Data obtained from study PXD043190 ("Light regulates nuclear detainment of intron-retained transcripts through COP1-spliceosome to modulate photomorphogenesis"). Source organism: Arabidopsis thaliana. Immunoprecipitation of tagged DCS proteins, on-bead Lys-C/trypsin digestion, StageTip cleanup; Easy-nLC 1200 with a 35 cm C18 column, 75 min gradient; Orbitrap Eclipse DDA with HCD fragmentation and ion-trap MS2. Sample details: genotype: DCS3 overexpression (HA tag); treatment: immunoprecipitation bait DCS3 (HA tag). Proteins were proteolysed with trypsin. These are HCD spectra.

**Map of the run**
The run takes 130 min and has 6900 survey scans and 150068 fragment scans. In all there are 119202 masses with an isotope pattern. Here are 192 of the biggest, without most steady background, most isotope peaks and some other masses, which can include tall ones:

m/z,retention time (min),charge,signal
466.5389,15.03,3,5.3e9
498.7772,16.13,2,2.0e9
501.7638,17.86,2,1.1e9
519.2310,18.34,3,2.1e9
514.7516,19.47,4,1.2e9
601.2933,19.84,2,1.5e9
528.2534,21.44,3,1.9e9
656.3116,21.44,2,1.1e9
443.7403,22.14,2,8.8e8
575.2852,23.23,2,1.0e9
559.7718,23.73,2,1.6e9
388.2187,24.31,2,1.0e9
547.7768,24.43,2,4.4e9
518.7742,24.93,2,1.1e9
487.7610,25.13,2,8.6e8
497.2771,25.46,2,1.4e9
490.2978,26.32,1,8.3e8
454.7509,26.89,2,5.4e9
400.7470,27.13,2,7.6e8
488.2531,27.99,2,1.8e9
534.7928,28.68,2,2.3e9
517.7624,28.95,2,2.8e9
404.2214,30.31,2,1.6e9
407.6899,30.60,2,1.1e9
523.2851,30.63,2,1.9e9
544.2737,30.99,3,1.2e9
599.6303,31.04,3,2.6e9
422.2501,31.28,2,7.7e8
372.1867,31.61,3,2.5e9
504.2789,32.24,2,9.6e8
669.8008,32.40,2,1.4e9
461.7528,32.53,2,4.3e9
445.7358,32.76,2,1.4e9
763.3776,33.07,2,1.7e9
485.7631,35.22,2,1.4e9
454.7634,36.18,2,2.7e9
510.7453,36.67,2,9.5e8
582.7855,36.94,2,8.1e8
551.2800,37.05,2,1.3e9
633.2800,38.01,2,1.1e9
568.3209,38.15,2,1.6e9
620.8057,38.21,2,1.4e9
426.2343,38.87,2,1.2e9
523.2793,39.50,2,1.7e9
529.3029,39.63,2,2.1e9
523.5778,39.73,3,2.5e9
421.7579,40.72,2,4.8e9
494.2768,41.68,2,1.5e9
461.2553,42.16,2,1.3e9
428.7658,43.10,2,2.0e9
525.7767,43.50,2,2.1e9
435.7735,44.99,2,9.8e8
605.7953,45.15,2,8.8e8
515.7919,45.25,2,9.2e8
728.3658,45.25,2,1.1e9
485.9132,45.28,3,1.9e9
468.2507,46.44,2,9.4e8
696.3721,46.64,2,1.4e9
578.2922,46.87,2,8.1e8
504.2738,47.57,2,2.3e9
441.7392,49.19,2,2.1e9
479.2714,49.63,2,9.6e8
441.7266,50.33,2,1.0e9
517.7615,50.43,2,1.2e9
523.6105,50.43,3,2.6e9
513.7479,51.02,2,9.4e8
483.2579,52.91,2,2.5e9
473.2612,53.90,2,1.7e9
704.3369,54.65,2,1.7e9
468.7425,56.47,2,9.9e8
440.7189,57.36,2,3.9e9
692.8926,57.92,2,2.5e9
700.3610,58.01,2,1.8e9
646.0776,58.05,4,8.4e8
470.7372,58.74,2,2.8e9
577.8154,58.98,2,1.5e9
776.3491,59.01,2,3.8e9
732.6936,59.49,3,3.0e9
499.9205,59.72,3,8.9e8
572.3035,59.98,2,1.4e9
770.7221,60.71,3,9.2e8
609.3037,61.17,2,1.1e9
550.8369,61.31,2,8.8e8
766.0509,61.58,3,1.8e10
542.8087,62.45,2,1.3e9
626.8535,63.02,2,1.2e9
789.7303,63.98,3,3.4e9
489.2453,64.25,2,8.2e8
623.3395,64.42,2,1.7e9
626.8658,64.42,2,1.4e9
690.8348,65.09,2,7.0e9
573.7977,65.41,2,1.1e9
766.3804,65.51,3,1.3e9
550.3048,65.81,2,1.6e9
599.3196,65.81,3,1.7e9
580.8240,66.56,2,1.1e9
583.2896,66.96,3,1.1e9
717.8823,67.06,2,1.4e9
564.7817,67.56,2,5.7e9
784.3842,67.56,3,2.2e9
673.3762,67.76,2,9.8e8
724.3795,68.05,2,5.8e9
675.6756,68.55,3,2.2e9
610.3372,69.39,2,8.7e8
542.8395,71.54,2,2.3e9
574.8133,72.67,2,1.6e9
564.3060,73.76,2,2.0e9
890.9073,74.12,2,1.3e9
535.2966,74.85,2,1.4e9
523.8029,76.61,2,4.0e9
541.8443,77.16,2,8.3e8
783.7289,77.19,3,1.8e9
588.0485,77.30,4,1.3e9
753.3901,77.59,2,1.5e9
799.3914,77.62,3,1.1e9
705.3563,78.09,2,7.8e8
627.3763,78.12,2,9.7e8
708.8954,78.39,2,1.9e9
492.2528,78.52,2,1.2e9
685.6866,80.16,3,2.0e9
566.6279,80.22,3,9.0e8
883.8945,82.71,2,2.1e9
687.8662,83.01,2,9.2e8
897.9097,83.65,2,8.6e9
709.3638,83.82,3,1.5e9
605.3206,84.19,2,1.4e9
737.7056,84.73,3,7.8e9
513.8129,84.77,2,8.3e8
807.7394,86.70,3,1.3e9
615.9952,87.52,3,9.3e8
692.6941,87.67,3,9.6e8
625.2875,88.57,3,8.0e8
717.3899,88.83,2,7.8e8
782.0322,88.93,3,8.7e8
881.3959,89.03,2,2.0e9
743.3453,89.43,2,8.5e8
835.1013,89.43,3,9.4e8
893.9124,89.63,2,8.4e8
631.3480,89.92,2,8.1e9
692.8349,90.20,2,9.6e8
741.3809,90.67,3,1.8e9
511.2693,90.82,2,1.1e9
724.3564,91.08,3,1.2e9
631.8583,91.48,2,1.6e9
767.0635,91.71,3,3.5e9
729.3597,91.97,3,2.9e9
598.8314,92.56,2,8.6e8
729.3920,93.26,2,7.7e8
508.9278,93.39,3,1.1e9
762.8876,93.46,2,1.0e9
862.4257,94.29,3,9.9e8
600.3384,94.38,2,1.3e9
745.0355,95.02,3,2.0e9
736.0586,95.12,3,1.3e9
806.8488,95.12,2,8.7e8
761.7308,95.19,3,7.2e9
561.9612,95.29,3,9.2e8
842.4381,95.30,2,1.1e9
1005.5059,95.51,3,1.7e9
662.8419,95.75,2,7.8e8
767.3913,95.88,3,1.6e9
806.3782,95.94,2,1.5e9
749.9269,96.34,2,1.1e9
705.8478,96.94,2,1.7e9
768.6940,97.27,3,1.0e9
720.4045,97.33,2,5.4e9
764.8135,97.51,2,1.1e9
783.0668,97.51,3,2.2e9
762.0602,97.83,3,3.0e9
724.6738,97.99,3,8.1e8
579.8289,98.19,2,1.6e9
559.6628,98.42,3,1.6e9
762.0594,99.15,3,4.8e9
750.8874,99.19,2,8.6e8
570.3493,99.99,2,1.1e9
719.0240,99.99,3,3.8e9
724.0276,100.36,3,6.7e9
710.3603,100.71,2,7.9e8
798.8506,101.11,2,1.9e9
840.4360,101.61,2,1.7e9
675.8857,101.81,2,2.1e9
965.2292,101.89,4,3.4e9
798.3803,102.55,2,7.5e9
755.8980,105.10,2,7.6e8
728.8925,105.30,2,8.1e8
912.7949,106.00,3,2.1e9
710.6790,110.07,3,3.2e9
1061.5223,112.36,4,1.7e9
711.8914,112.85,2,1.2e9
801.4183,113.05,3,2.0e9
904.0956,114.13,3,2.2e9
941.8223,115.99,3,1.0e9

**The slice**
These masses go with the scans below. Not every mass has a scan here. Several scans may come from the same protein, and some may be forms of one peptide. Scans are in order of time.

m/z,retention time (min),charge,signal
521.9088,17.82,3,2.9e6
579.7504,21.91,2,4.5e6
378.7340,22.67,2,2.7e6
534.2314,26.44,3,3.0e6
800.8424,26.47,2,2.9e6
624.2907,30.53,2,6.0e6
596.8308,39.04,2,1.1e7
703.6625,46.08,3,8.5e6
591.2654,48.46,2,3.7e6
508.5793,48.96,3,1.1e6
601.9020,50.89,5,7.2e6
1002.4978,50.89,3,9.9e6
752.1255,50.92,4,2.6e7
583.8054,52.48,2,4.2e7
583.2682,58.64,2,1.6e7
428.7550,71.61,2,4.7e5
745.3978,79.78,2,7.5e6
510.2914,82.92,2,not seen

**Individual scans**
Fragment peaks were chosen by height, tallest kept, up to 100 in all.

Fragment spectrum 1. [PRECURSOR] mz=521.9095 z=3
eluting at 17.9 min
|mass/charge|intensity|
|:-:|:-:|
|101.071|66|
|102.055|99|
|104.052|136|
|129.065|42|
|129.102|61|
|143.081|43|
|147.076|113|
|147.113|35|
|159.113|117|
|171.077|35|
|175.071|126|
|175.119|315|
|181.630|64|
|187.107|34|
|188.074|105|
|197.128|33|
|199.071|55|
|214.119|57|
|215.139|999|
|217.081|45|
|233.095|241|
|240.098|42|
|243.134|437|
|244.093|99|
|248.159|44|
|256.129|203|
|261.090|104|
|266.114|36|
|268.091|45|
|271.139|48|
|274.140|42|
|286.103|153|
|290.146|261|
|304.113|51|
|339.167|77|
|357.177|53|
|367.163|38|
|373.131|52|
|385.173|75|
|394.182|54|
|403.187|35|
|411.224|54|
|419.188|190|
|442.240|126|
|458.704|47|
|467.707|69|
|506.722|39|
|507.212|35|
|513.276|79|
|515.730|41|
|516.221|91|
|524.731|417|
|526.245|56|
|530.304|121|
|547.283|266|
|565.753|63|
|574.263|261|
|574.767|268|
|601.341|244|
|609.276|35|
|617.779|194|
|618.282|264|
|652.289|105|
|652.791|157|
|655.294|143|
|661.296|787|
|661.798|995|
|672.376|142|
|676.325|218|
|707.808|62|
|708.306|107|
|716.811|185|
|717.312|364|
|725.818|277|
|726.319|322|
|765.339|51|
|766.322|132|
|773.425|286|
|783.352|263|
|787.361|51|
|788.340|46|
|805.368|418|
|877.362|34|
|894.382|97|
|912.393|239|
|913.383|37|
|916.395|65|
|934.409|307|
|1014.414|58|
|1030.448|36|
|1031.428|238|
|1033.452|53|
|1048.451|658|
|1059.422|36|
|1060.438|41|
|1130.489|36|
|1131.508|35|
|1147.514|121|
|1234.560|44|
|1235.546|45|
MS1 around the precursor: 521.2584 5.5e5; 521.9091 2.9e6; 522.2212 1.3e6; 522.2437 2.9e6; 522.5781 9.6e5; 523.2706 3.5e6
Peak annotations: E immonium 102.055; int. SS-CO 147.076; int. SV-CO 159.113; int. SS 175.071; y1 175.119; int. SV 187.107; int. ES-H2O 199.071; int. VN 214.119; a2 215.139; int. ES 217.081; b2 243.134; int. NE 244.093; int. SSV-H2O 256.129; int. SSV 274.140; int. ESS-H2O 286.103; y2 290.146; int. ESS 304.113; y6-H2O(2+) 394.182; y6(2+) 403.187; y3 419.188; y7-H2O(2+) 458.704; y7(2+) 467.707; y8-H2O(2+) 515.730; y8-NH3(2+) 516.221; y8(2+) 524.731; y4 547.283; y9-NH3(2+) 565.753; y9(2+) 574.263; y9(2+) M+1 574.767; y10(2+) 617.779; y10(2+) M+1 618.282; y11-H2O(2+) 652.289; y11-H2O(2+) M+1 652.791; y11(2+) 661.296; y11(2+) M+1 661.798; y5 676.325; y12-H2O(2+) 716.811; y12(2+) 725.818; y12(2+) M+1 726.319; y6-H2O 787.361; y6-NH3 788.340; y6 805.368; y7-H2O 916.395; y7 934.409; y8-H2O 1030.448; y8-NH3 1031.428; y8 1048.451; y9-NH3 1130.489; y9 1147.514; y10 1234.560
Peptide matches:
* IESSVNEEEKEDR - 0.99

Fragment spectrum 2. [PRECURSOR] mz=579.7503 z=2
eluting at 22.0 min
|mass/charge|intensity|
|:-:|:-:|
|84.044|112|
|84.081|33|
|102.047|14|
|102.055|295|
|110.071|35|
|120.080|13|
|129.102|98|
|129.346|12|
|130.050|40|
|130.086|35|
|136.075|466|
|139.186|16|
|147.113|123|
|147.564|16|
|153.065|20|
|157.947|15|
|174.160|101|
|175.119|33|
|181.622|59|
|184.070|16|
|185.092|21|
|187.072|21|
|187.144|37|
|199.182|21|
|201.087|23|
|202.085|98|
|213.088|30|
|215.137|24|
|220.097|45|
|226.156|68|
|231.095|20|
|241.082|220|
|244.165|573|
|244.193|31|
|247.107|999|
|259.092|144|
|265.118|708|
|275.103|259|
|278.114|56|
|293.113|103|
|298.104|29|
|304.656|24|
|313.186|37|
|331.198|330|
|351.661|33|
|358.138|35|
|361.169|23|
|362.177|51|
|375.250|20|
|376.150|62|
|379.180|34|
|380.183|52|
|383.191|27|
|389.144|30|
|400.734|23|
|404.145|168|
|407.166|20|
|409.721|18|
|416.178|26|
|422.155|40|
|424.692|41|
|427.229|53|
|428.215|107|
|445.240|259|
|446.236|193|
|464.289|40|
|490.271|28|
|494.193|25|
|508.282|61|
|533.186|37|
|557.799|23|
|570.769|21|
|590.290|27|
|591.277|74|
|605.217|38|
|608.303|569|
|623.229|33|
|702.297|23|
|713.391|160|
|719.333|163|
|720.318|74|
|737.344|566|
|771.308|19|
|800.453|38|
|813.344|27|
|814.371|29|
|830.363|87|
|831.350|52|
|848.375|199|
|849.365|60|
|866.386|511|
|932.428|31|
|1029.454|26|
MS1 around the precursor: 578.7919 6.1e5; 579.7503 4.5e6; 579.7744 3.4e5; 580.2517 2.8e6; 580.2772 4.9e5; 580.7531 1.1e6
Peak annotations: E-H2O immonium 84.044; K-NH3 immonium 84.081; a1 102.055; y1-H2O 129.102; y1-NH3 130.086; Y immonium 136.075; y1 147.113; int. SP 185.092; y2-H2O 226.156; int. EE-CO 231.095; int. EE-H2O 241.082; y2 244.165; int. EE 259.092; a2 265.118; b2-H2O 275.103; int. YN 278.114; b2 293.113; y5(2+) 304.656; y3-H2O 313.186; y3 331.198; b3-H2O 404.145; b3 422.155; y7-H2O(2+) 424.692; y4-H2O 427.229; y4-NH3 428.215; y4 445.240; b4-H2O 533.186; y5-H2O 590.290; y5-NH3 591.277; y5 608.303; y6-H2O 719.333; y6-NH3 720.318; y6 737.344; y7-H2O 848.375; y7-NH3 849.365; y7 866.386; y8 1029.454
Peptide matches:
* EYEEYNSPK - 0.99

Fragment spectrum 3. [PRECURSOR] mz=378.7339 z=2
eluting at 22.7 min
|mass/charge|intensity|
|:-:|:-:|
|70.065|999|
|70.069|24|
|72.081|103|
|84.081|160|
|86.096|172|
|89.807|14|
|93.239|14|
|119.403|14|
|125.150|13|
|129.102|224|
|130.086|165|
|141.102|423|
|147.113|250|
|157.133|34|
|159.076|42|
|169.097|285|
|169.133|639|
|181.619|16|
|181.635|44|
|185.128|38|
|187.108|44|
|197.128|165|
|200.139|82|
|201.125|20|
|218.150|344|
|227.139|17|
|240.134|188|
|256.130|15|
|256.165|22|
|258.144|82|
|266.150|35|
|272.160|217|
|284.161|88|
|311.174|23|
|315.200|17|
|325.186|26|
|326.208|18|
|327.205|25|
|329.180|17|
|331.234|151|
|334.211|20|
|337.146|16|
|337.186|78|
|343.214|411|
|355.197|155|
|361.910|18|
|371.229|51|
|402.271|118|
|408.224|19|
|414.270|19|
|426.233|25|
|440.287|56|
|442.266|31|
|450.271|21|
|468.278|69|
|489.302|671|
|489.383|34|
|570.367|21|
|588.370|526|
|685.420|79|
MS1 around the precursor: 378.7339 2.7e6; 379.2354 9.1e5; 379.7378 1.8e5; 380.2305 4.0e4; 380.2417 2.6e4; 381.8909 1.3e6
Peak annotations: P immonium 70.065; V immonium 72.081; K-NH3 immonium 84.081; L/I immonium 86.096; y1-H2O 129.102; y1-NH3 130.086; a2 141.102; y1 147.113; int. AL-CO 157.133; int. SA 159.076; b2 169.097; int. PV-CO 169.133; int. AL 185.128; int. VS 187.108; int. PV 197.128; y2-H2O 200.139; y2-NH3 201.125; y2 218.150; int. VSA-H2O 240.134; int. ALA 256.165; int. VSA 258.144; int. PVS-H2O 266.150; int. SAL 272.160; int. PVS 284.161; a4 327.205; y3 331.234; y7-H2O(2+) 334.211; b4-H2O 337.186; y7(2+) 343.214; b4 355.197; int. VSAL 371.229; y4 402.271; b5-H2O 408.224; b5 426.233; int. PVSAL 468.278; y5 489.302; y6 588.370; y7 685.420
Peptide matches:
* APVSALAK - 0.99

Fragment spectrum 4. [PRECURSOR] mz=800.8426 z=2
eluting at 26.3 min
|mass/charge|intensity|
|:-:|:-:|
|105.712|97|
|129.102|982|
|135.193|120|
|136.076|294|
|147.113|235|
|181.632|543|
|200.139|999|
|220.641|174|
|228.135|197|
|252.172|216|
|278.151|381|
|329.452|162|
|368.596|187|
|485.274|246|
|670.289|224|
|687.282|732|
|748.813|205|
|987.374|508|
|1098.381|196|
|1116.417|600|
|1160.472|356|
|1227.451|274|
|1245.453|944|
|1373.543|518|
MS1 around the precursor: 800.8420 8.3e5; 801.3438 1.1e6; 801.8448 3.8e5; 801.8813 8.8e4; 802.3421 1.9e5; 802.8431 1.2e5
Peak annotations: y1-H2O 129.102; Y immonium 136.076; y1 147.113; a2 200.139; b2 228.135; y2 278.151; b4 485.274; y5 670.289; y11(2+) 687.282; y8 987.374; y9 1116.417; b10 1160.472; y10-H2O 1227.451; y10 1245.453; y11 1373.543
Peptide matches:
* NLKEESDDNDYMK - 0.99

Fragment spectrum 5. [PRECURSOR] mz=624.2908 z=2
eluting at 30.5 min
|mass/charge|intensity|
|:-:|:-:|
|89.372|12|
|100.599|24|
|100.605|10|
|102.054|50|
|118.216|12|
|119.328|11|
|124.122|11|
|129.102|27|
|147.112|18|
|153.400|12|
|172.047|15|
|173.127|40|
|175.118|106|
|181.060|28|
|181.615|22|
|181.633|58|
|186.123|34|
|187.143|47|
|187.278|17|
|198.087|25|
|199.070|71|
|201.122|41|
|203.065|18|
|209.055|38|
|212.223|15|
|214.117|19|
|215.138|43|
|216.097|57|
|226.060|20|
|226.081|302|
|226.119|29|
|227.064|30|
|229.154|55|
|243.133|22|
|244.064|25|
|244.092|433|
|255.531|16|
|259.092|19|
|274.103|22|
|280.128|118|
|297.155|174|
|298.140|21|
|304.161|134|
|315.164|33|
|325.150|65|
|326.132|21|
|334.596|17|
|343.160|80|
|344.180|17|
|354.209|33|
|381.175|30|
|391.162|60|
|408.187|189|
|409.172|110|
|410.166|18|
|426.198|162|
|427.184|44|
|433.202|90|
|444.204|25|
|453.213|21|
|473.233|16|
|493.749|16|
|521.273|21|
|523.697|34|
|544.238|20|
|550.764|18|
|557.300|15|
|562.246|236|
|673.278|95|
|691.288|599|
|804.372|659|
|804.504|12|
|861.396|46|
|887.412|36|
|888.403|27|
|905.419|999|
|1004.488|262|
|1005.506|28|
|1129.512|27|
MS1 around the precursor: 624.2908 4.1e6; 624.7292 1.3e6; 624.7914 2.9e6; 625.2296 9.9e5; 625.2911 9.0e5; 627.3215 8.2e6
Peak annotations: a1 102.054; int. VT-CO 173.127; y1 175.118; int. NV-CO 186.123; int. TL-CO 187.143; int. VT 201.122; int. NV 214.117; int. TL 215.138; a2 216.097; b2-H2O 226.081; b2-NH3 227.064; int. LE 243.133; b2 244.092; int. EE 259.092; y2 304.161; a3 315.164; b3-H2O 325.150; b3-NH3 326.132; b3 343.160; int. TLE 344.180; b4-H2O 426.198; b4-NH3 427.184; y3 433.202; b4 444.204; y7(2+) 453.213; y4-H2O 544.238; y9-H2O(2+) 550.764; y4 562.246; y5-H2O 673.278; y5 691.288; y6 804.372; y7-H2O 887.412; y7 905.419; y8 1004.488
Peptide matches:
* ENVTLEEEER - 0.99

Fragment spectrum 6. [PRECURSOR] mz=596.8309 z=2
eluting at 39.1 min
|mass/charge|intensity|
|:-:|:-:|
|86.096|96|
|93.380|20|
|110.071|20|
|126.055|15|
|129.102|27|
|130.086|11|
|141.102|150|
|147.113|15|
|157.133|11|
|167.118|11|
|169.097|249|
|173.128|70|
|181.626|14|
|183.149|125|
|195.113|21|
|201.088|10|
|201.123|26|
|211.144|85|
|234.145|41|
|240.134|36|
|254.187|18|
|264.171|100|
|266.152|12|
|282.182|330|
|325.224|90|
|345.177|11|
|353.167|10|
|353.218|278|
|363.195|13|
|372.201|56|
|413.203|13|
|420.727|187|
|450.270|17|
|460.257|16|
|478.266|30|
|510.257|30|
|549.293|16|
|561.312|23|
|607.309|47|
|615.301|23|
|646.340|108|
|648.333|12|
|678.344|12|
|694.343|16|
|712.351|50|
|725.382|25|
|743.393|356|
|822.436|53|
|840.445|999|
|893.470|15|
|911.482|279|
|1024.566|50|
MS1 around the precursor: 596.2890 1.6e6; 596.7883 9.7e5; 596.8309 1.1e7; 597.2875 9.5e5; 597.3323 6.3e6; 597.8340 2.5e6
Peak annotations: L/I immonium 86.096; y1-H2O 129.102; y1-NH3 130.086; a2 141.102; y1 147.113; int. PP-CO 167.118; b2 169.097; int. PI-CO 183.149; int. PP 195.113; int. PI 211.144; y2 234.145; a3 254.187; b3-H2O 264.171; int. APP 266.152; b3 282.182; a4 325.224; y3-H2O 345.177; b4 353.218; y7-H2O(2+) 363.195; y7(2+) 372.201; int. PSVE 413.203; y8(2+) 420.727; b5 450.270; int. PPPSV 478.266; int. PPSVE 510.257; y5 549.293; y11(2+) 561.312; int. PPPSVE 607.309; y6 646.340; y7-H2O 725.382; y7 743.393; y8-H2O 822.436; y8 840.445; y9-H2O 893.470; y9 911.482; y10 1024.566
Peptide matches:
* APIAPPPSVESK - 0.99

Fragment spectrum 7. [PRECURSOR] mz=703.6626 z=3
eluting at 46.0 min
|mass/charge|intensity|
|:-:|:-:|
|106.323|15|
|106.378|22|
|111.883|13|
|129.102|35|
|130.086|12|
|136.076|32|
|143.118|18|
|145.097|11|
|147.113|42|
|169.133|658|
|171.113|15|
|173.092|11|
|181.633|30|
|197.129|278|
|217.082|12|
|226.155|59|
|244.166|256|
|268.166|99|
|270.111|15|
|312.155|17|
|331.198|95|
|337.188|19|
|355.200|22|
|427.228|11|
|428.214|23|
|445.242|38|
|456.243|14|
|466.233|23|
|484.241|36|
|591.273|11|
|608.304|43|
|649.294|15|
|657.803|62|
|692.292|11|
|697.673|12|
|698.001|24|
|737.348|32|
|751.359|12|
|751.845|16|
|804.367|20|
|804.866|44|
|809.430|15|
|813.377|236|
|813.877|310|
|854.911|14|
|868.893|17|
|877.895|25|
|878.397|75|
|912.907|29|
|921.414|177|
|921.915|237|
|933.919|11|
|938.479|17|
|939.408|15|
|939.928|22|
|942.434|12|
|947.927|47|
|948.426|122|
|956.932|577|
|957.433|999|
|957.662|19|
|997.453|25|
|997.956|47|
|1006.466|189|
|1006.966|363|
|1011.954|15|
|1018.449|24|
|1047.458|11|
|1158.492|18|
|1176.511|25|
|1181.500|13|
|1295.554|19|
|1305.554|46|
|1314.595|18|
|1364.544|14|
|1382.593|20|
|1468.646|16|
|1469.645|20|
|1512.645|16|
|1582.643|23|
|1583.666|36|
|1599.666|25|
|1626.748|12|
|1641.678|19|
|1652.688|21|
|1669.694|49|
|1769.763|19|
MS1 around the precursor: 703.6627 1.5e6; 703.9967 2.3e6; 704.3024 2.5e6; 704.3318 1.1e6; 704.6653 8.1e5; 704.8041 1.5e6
Against scan 2, the neutral mass is about 950.48 Da heavier. Shared peaks include that scan's y1, y2, y3, y4, y5 and y6.
Peak annotations: y1-H2O 129.102; y1-NH3 130.086; Y immonium 136.076; int. VA-CO 143.118; y1 147.113; a2 169.133; int. VA 171.113; b2 197.129; int. SE 217.082; y2-H2O 226.155; y2 244.166; b3 268.166; int. PVD 312.155; y3 331.198; b4-H2O 337.188; b4 355.200; y4-H2O 427.228; y4-NH3 428.214; y4 445.242; a5 456.243; b5-H2O 466.233; b5 484.241; y5-NH3 591.273; y5 608.304; y10-NH3(2+) 649.294; y10(2+) 657.803; y6 737.348; y13-H2O(2+) 804.367; y13-NH3(2+) 804.866; y13(2+) 813.377; y13(2+) M+1 813.877; y14-H2O(2+) 868.893; y14(2+) 877.895; y15-NH3(2+) 912.907; y15(2+) 921.414; y15(2+) M+1 921.915; y16-H2O(2+) 947.927; y16-NH3(2+) 948.426; y16(2+) 956.932; y16(2+) M+1 957.433; y17-H2O(2+) 997.453; y17-NH3(2+) 997.956; y17(2+) 1006.466; y17(2+) M+1 1006.966; y9 1158.492; y10 1314.595
Peptide matches:
* PVASEPVDREYEEYNSPK - 0.99

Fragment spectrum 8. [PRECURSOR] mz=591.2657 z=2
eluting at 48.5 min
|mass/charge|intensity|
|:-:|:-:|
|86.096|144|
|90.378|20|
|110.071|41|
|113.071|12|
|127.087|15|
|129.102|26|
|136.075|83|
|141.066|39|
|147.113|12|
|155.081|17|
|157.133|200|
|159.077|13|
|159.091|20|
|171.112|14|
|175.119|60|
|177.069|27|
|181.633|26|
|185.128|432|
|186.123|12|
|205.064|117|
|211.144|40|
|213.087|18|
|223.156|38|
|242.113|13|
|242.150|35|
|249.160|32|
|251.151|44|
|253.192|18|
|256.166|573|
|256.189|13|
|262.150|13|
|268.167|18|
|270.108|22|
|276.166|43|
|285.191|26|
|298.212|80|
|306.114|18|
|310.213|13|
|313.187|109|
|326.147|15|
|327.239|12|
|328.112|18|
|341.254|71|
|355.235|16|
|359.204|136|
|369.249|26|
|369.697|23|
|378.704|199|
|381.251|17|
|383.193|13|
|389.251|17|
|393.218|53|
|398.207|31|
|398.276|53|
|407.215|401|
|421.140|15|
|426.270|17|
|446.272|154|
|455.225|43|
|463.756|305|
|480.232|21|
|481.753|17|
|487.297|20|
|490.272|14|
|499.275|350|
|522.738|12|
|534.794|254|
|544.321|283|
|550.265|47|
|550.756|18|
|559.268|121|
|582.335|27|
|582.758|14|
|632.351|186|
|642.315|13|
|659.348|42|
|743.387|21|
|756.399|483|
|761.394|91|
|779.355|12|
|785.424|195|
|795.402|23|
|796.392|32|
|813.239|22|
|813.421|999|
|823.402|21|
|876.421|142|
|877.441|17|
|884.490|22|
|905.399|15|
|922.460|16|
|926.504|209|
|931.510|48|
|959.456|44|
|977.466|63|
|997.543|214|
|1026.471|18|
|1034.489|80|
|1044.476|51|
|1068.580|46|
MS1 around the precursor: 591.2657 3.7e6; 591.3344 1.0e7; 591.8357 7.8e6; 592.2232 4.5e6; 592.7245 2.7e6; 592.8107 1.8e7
Peak annotations: L/I immonium 86.096; b2-CH4SO 141.066; W immonium 159.091; y1 175.119; a2 177.069; b2 205.064; b3-CH4SO 242.113; y2 276.166; b3 306.114; y3 389.251; b4 421.140; y4 446.272; y8-H2O(2+) 480.232; parent-CH4SO(2+) 559.268; parent-NH3(2+) 582.758; y5 632.351; y6-H2O 743.387; y6 761.394; y7 876.421; y8-H2O 959.456; y8 977.466; y9 1034.489
Peptide matches:
* M(ox)GTDEWGLTR - 0.99

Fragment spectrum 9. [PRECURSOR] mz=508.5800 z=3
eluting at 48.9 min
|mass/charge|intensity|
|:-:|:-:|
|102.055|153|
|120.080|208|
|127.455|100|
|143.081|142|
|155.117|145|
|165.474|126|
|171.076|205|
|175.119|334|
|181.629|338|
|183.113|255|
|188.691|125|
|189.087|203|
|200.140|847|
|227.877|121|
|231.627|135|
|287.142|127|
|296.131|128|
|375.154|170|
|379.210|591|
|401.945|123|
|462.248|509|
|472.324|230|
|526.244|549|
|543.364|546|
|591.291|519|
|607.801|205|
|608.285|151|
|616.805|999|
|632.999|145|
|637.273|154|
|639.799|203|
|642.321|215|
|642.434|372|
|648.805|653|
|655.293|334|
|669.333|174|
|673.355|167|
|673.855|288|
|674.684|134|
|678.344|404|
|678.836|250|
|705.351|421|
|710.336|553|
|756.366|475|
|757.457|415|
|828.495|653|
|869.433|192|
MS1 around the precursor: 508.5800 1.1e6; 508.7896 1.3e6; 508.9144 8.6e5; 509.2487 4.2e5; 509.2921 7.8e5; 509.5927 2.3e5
Peak annotations: E immonium 102.055; F immonium 120.080; y1 175.119; a2 200.140; y3 379.210; y4-CH4SO 462.248; y4 526.244; y5-CH4SO 591.291; y10-CH4SO(2+) 616.805; y5-H2O 637.273; y10-H2O(2+) 639.799; y10(2+) 648.805; y5 655.293; y11(2+) 705.351; b6 756.366; b7 869.433
Peptide matches:
* NLNREELEM(ox)GFR - 0.99

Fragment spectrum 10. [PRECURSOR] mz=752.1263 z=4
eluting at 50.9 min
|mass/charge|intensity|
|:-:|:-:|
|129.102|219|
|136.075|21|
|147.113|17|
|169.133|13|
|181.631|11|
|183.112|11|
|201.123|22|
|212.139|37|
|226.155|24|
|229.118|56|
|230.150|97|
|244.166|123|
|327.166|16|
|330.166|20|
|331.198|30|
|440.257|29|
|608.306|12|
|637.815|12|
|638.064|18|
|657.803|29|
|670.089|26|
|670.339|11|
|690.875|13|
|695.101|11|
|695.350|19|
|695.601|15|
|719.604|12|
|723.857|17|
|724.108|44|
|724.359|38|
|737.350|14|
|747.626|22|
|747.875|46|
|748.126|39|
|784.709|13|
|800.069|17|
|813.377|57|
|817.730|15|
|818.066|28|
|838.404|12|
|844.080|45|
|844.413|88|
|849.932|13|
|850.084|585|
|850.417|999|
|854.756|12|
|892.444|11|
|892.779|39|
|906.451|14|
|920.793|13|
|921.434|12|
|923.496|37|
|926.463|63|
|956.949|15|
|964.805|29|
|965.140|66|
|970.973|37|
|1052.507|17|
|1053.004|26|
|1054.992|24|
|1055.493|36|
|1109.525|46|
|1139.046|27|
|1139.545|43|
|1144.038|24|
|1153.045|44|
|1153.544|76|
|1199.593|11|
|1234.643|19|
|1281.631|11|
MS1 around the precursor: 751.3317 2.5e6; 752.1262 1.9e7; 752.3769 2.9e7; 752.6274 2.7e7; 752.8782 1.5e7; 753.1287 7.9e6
Against scan 7, the neutral mass is about 896.51 Da heavier. Recurring here: scan 7's y1, y2, y3, y5, y6, y10(2+) and y13(2+).
Peak annotations: y1-H2O 129.102; Y immonium 136.075; y1 147.113; a2 201.123; y2-H2O 226.155; b2 229.118; y2 244.166; b3 330.166; y3 331.198; y5 608.306; y10(2+) 657.803; b13(2+) 690.875; y24(4+) 695.101; y24(4+) M+1 695.350; y24(4+) M+2 695.601; y25(4+) 723.857; y25(4+) M+1 724.108; y25(4+) M+2 724.359; y6 737.350; parent-H2O(4+) 747.626; parent-NH3(4+) 747.875; parent-NH3(4+) M+1 748.126; y20(3+) 784.709; b21(3+) 800.069; y13(2+) 813.377; y21(3+) 817.730; y21(3+) M+1 818.066; y22(3+) 850.084; y22(3+) M+1 850.417; b23(3+) 892.444; y23(3+) 892.779; y24(3+) 926.463; y25(3+) 964.805; y25(3+) M+1 965.140; y18(2+) 1054.992; y18(2+) M+1 1055.493; b21(2+) 1199.593
Peptide matches:
* LDTKPVSRPVASEPVDREYEEYNSPK - 0.99

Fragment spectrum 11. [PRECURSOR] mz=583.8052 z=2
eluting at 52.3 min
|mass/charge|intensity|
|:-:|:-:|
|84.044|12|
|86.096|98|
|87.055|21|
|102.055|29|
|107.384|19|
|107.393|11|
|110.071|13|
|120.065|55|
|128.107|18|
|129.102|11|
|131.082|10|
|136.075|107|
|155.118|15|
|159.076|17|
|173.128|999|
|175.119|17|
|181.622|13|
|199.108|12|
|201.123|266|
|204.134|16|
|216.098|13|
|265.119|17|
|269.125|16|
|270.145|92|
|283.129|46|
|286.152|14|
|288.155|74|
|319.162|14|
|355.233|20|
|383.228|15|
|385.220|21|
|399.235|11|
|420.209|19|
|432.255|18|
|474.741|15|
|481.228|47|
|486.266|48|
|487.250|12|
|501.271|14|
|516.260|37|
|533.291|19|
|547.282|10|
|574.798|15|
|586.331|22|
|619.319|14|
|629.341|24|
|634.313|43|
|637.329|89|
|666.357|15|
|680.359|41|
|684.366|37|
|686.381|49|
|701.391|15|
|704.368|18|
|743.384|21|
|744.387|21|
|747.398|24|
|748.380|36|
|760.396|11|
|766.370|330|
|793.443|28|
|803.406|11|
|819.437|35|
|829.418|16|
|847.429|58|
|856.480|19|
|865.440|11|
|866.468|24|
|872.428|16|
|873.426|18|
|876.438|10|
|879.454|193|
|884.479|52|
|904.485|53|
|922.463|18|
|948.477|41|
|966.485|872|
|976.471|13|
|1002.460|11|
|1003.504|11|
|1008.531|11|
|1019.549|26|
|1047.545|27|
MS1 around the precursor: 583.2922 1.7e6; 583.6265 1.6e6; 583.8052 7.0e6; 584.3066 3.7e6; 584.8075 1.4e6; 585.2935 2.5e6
Peak annotations: Q-NH3 immonium 84.044; L/I immonium 86.096; y1-H2O 129.102; a2 131.082; b2 159.076; y2 204.134; y3 319.162; y4 420.209; b5 487.250; y5-NH3 516.260; y5 533.291; parent-H2O(2+) 574.798; b6 634.313; y6 680.359; b7 747.398; y7 793.443; y8-NH3 904.485; y9 1008.531; y10-H2O 1047.545
Peptide matches:
* TGSQLFLTDGK - 0.90

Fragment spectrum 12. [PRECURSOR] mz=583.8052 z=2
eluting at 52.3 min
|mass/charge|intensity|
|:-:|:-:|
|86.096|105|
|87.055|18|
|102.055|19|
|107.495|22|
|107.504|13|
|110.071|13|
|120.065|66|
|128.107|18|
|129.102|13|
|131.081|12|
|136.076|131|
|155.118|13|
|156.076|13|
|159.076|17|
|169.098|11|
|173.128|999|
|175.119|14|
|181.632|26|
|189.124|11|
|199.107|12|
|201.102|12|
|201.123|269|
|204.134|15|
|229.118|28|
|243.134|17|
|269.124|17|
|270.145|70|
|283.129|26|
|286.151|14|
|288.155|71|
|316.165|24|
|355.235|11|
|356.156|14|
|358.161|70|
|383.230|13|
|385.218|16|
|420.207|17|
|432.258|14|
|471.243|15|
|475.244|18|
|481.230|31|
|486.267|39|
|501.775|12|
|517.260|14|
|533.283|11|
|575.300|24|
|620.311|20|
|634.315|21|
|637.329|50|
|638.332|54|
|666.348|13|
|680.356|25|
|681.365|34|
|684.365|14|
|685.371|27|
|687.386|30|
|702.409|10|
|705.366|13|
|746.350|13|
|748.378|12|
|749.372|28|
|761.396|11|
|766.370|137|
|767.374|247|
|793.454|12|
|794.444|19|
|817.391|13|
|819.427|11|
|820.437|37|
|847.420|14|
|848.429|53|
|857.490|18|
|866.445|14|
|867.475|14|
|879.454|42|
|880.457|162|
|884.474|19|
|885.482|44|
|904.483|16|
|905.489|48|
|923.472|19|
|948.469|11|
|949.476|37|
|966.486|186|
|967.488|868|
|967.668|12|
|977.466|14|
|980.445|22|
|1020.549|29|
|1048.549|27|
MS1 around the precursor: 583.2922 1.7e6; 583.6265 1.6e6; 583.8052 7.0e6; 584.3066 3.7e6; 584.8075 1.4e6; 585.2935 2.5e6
Same precursor as scan 11 and at about the same time. Recurring here: that scan's b2, b6, y2, y4, y5, y6 and y7.
Peak annotations: L/I immonium 86.096; y1-H2O 129.102; a2 131.081; b2 159.076; y2 204.134; b4-H2O 356.156; y4 420.207; y5 533.283; parent-NH3(2+) 575.300; b6 634.315; y6 680.356; y7 793.454; y8-NH3 904.483
Peptide matches:
* TGSQLFLTDGK - 0.90

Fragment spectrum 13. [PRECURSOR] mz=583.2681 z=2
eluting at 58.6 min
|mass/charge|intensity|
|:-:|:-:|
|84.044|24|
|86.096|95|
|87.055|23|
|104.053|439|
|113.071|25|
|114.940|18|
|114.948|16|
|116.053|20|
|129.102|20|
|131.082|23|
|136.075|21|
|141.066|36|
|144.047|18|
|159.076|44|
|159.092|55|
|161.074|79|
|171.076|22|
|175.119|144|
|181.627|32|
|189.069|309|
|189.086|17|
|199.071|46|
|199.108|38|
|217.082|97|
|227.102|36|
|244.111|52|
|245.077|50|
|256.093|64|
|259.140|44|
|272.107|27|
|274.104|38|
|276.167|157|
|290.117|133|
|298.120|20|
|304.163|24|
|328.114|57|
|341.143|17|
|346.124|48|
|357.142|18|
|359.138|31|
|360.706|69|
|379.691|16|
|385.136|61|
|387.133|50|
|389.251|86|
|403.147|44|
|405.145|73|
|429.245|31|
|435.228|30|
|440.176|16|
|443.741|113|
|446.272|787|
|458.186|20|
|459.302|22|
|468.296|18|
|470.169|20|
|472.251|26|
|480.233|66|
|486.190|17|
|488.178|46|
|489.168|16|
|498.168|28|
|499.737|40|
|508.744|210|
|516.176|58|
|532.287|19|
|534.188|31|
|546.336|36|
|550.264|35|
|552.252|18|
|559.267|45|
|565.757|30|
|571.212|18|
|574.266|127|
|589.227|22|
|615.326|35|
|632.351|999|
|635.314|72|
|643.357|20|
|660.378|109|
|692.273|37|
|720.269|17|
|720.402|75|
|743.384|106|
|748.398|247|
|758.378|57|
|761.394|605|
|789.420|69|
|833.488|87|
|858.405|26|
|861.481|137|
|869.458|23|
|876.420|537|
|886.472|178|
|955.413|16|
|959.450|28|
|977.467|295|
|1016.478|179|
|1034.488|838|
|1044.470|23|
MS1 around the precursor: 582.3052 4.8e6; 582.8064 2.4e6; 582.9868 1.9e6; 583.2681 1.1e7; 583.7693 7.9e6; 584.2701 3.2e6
Relative to scan 8, the neutral mass is about 16.00 Da lighter. Shared peaks include scan 8's y2, y3, y4, y5, y6, y7, y8 and y9. Shifted by that mass: scan 8's b2 to 189.069, b3 to 290.117, b4 to 405.145.
Peak annotations: E-H2O immonium 84.044; L/I immonium 86.096; M immonium 104.053; int. GT-CO 131.082; int. GT-H2O 141.066; int. GT 159.076; W immonium 159.092; a2 161.074; y1 175.119; b2 189.069; int. TD-CO 189.086; int. TD-H2O 199.071; int. TD 217.082; int. DE 245.077; int. GTD-H2O 256.093; y2-NH3 259.140; b3-H2O 272.107; int. GTD 274.104; y2 276.167; b3 290.117; int. TDE-H2O 328.114; int. TDE 346.124; b4-H2O 387.133; y3 389.251; int. GTDE 403.147; b4 405.145; y4-NH3 429.245; y4 446.272; y8-H2O(2+) 480.233; int. DEWG 488.178; y9-H2O(2+) 508.744; b5-H2O 516.176; b5 534.188; parent-H2O(2+) 574.266; y5-NH3 615.326; y5 632.351; a6 692.273; b6 720.269; y6-H2O 743.384; y6 761.394; y7-H2O 858.405; y7 876.420; y8-H2O 959.450; y8 977.467; y9-H2O 1016.478; y9 1034.488
Peptide matches:
* MGTDEWGLTR - 0.99

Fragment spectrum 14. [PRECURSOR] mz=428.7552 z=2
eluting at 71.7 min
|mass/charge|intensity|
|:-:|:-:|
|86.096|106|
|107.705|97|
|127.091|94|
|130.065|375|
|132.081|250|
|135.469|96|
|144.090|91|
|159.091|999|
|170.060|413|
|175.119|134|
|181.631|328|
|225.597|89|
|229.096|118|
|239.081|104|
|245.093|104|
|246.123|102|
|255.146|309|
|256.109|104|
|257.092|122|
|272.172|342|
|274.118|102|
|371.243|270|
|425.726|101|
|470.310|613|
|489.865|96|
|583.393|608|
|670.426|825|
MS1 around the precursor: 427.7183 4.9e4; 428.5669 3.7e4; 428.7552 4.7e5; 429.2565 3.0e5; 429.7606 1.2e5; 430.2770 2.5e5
Peak annotations: L/I immonium 86.096; W immonium 159.091; y1 175.119; a2 246.123; y2-NH3 255.146; b2-H2O 256.109; y2 272.172; b2 274.118; y3 371.243; y4 470.310; y5 583.393; y6 670.426
Peptide matches:
* WSLVVPR - 0.99

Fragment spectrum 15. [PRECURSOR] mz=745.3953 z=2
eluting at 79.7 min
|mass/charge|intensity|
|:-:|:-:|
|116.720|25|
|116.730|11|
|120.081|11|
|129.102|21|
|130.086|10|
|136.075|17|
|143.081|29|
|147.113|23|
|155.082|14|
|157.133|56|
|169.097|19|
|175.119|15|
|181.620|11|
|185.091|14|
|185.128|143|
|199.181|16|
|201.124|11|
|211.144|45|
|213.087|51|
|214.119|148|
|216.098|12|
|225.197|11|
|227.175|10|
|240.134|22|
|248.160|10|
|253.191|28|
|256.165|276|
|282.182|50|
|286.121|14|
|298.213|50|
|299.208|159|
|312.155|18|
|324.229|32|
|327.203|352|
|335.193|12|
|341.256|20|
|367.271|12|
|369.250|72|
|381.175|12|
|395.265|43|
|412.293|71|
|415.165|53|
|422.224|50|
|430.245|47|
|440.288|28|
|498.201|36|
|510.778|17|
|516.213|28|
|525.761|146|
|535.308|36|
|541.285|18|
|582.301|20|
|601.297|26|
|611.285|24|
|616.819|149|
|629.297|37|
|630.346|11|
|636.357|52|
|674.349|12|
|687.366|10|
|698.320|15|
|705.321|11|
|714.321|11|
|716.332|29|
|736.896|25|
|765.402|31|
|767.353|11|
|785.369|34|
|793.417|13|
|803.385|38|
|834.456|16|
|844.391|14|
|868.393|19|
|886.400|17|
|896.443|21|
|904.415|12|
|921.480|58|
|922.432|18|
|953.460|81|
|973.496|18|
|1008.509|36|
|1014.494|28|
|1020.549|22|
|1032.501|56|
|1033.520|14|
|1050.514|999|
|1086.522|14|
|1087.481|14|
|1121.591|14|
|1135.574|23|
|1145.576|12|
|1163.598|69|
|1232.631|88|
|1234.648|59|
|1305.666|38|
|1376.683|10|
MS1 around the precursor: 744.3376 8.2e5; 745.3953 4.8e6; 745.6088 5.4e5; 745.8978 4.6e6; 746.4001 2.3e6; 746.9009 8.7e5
Peak annotations: y1-H2O 129.102; y1-NH3 130.086; int. AA 143.081; y1 147.113; int. PG 155.082; a2 157.133; b2 185.128; int. LS 201.124; int. LP 211.144; int. AAA 214.119; y2 248.160; b3 256.165; int. ALP 282.182; int. PGM 286.121; a4 299.208; b4 327.203; y3 335.193; a5 412.293; int. PGME 415.165; y4 422.224; b5 440.288; int. PGMET 516.213; y10(2+) 525.761; y5 535.308; y11(2+) 582.301; int. PGMETL 629.297; y6 636.357; y7 765.402; y8 896.443; y9 953.460; y10-H2O 1032.501; y10 1050.514; y11 1163.598; y13 1305.666
Peptide matches:
* IAAALPGMETLSSTK - 0.90
Likely also present: GSIPDVSFKEPWK [z=2] - y3 430.245; y6 834.456; y7 921.480; y8 1020.549; y9 1135.574; y10 1232.631

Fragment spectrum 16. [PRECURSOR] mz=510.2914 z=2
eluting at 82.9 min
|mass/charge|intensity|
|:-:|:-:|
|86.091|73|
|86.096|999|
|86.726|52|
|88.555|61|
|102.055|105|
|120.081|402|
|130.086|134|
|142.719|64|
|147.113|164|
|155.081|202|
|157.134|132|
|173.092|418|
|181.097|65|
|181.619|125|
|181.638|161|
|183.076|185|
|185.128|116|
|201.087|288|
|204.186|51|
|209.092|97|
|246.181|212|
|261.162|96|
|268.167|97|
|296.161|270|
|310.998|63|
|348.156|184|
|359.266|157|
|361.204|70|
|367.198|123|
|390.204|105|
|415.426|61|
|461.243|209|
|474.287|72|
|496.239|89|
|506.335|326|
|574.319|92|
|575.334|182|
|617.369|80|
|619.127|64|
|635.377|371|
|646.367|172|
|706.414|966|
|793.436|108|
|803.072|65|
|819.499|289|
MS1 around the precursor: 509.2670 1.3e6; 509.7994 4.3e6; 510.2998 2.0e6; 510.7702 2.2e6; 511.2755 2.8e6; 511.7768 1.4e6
Peak annotations: L/I immonium 86.096; a1 102.055; F immonium 120.081; y1-NH3 130.086; y1 147.113; int. AL-CO 157.134; a2 173.092; b2-H2O 183.076; int. AL 185.128; b2 201.087; y2 246.181; int. FL 261.162; b3-H2O 296.161; int. AEF 348.156; y3 359.266; b4-H2O 367.198; int. EFL 390.204; int. LAEF 461.243; b5-H2O 496.239; y4 506.335; y5-H2O 617.369; y5 635.377; y6 706.414; y7 819.499
Peptide matches:
* EALAEFLVK - 0.50
* EAIAEFLVK - 0.50
Leucine and isoleucine cannot be told apart here.

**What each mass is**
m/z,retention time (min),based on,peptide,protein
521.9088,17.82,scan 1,IESSVNEEEKEDR,At1g15730/F7H2_7 (Q9LMR1)
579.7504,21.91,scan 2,EYEEYNSPK,LIR1
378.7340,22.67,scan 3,APVSALAK,RABH1B
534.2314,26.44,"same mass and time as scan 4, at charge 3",NLKEESDDNDYMK,ANN2
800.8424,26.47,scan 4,NLKEESDDNDYMK,ANN2
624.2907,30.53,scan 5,ENVTLEEEER,Uncharacterized protein (A0A384KTJ9)
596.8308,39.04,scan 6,APIAPPPSVESK,Uncharacterized protein (A0A384KTJ9)
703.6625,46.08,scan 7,PVASEPVDREYEEYNSPK,LIR1
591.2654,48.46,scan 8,M(ox)GTDEWGLTR,ANN2
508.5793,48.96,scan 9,NLNREELEM(ox)GFR,At1g15730/F7H2_7 (Q9LMR1)
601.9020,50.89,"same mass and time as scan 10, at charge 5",LDTKPVSRPVASEPVDREYEEYNSPK,LIR1
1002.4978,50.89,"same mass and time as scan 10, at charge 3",LDTKPVSRPVASEPVDREYEEYNSPK,LIR1
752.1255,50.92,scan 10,LDTKPVSRPVASEPVDREYEEYNSPK,LIR1
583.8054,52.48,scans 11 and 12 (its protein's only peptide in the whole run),TGSQLFLTDGK,DUF676 domain-containing protein (A0A384LQC8) (rests on one peptide)
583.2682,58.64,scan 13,MGTDEWGLTR,ANN2
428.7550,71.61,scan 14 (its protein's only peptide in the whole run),WSLVVPR,VPS3 (rests on one peptide)
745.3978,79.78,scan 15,IAAALPGMETLSSTK,RABH1B (or a close relative)
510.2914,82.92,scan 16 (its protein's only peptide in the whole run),EALAEFLVK (I or L uncertain),ACBP1 (or a close relative) (rests on one peptide)

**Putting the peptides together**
- Scans 1 and 9: 2 peptides of At1g15730/F7H2_7 (At1g15730, Q9LMR1). These scans cover residues 302-314 and 433-444 of its 448 residues.
- Scans 2, 7 and 10: 3 peptides of Light-regulated protein 1, chloroplastic (LIR1, Q96500). These scans cover residues 91-116 of its 141 residues.
- Scans 3 and 15: 2 peptides of Ras-related protein RABH1b (RABH1B, O80501). These scans cover residues 2-9 and 166-180 of its 208 residues. 1 of the peptides could also come from a close relative.
- Scans 4, 8 and 13: 2 peptides of Annexin D2 (ANN2, Q9XEE2). These scans cover residues 219-231 and 258-267 of its 317 residues.
- Scans 5 and 6: 2 peptides of Uncharacterized protein (At3g53560, A0A384KTJ9). These scans cover residues 144-165 of its 388 residues.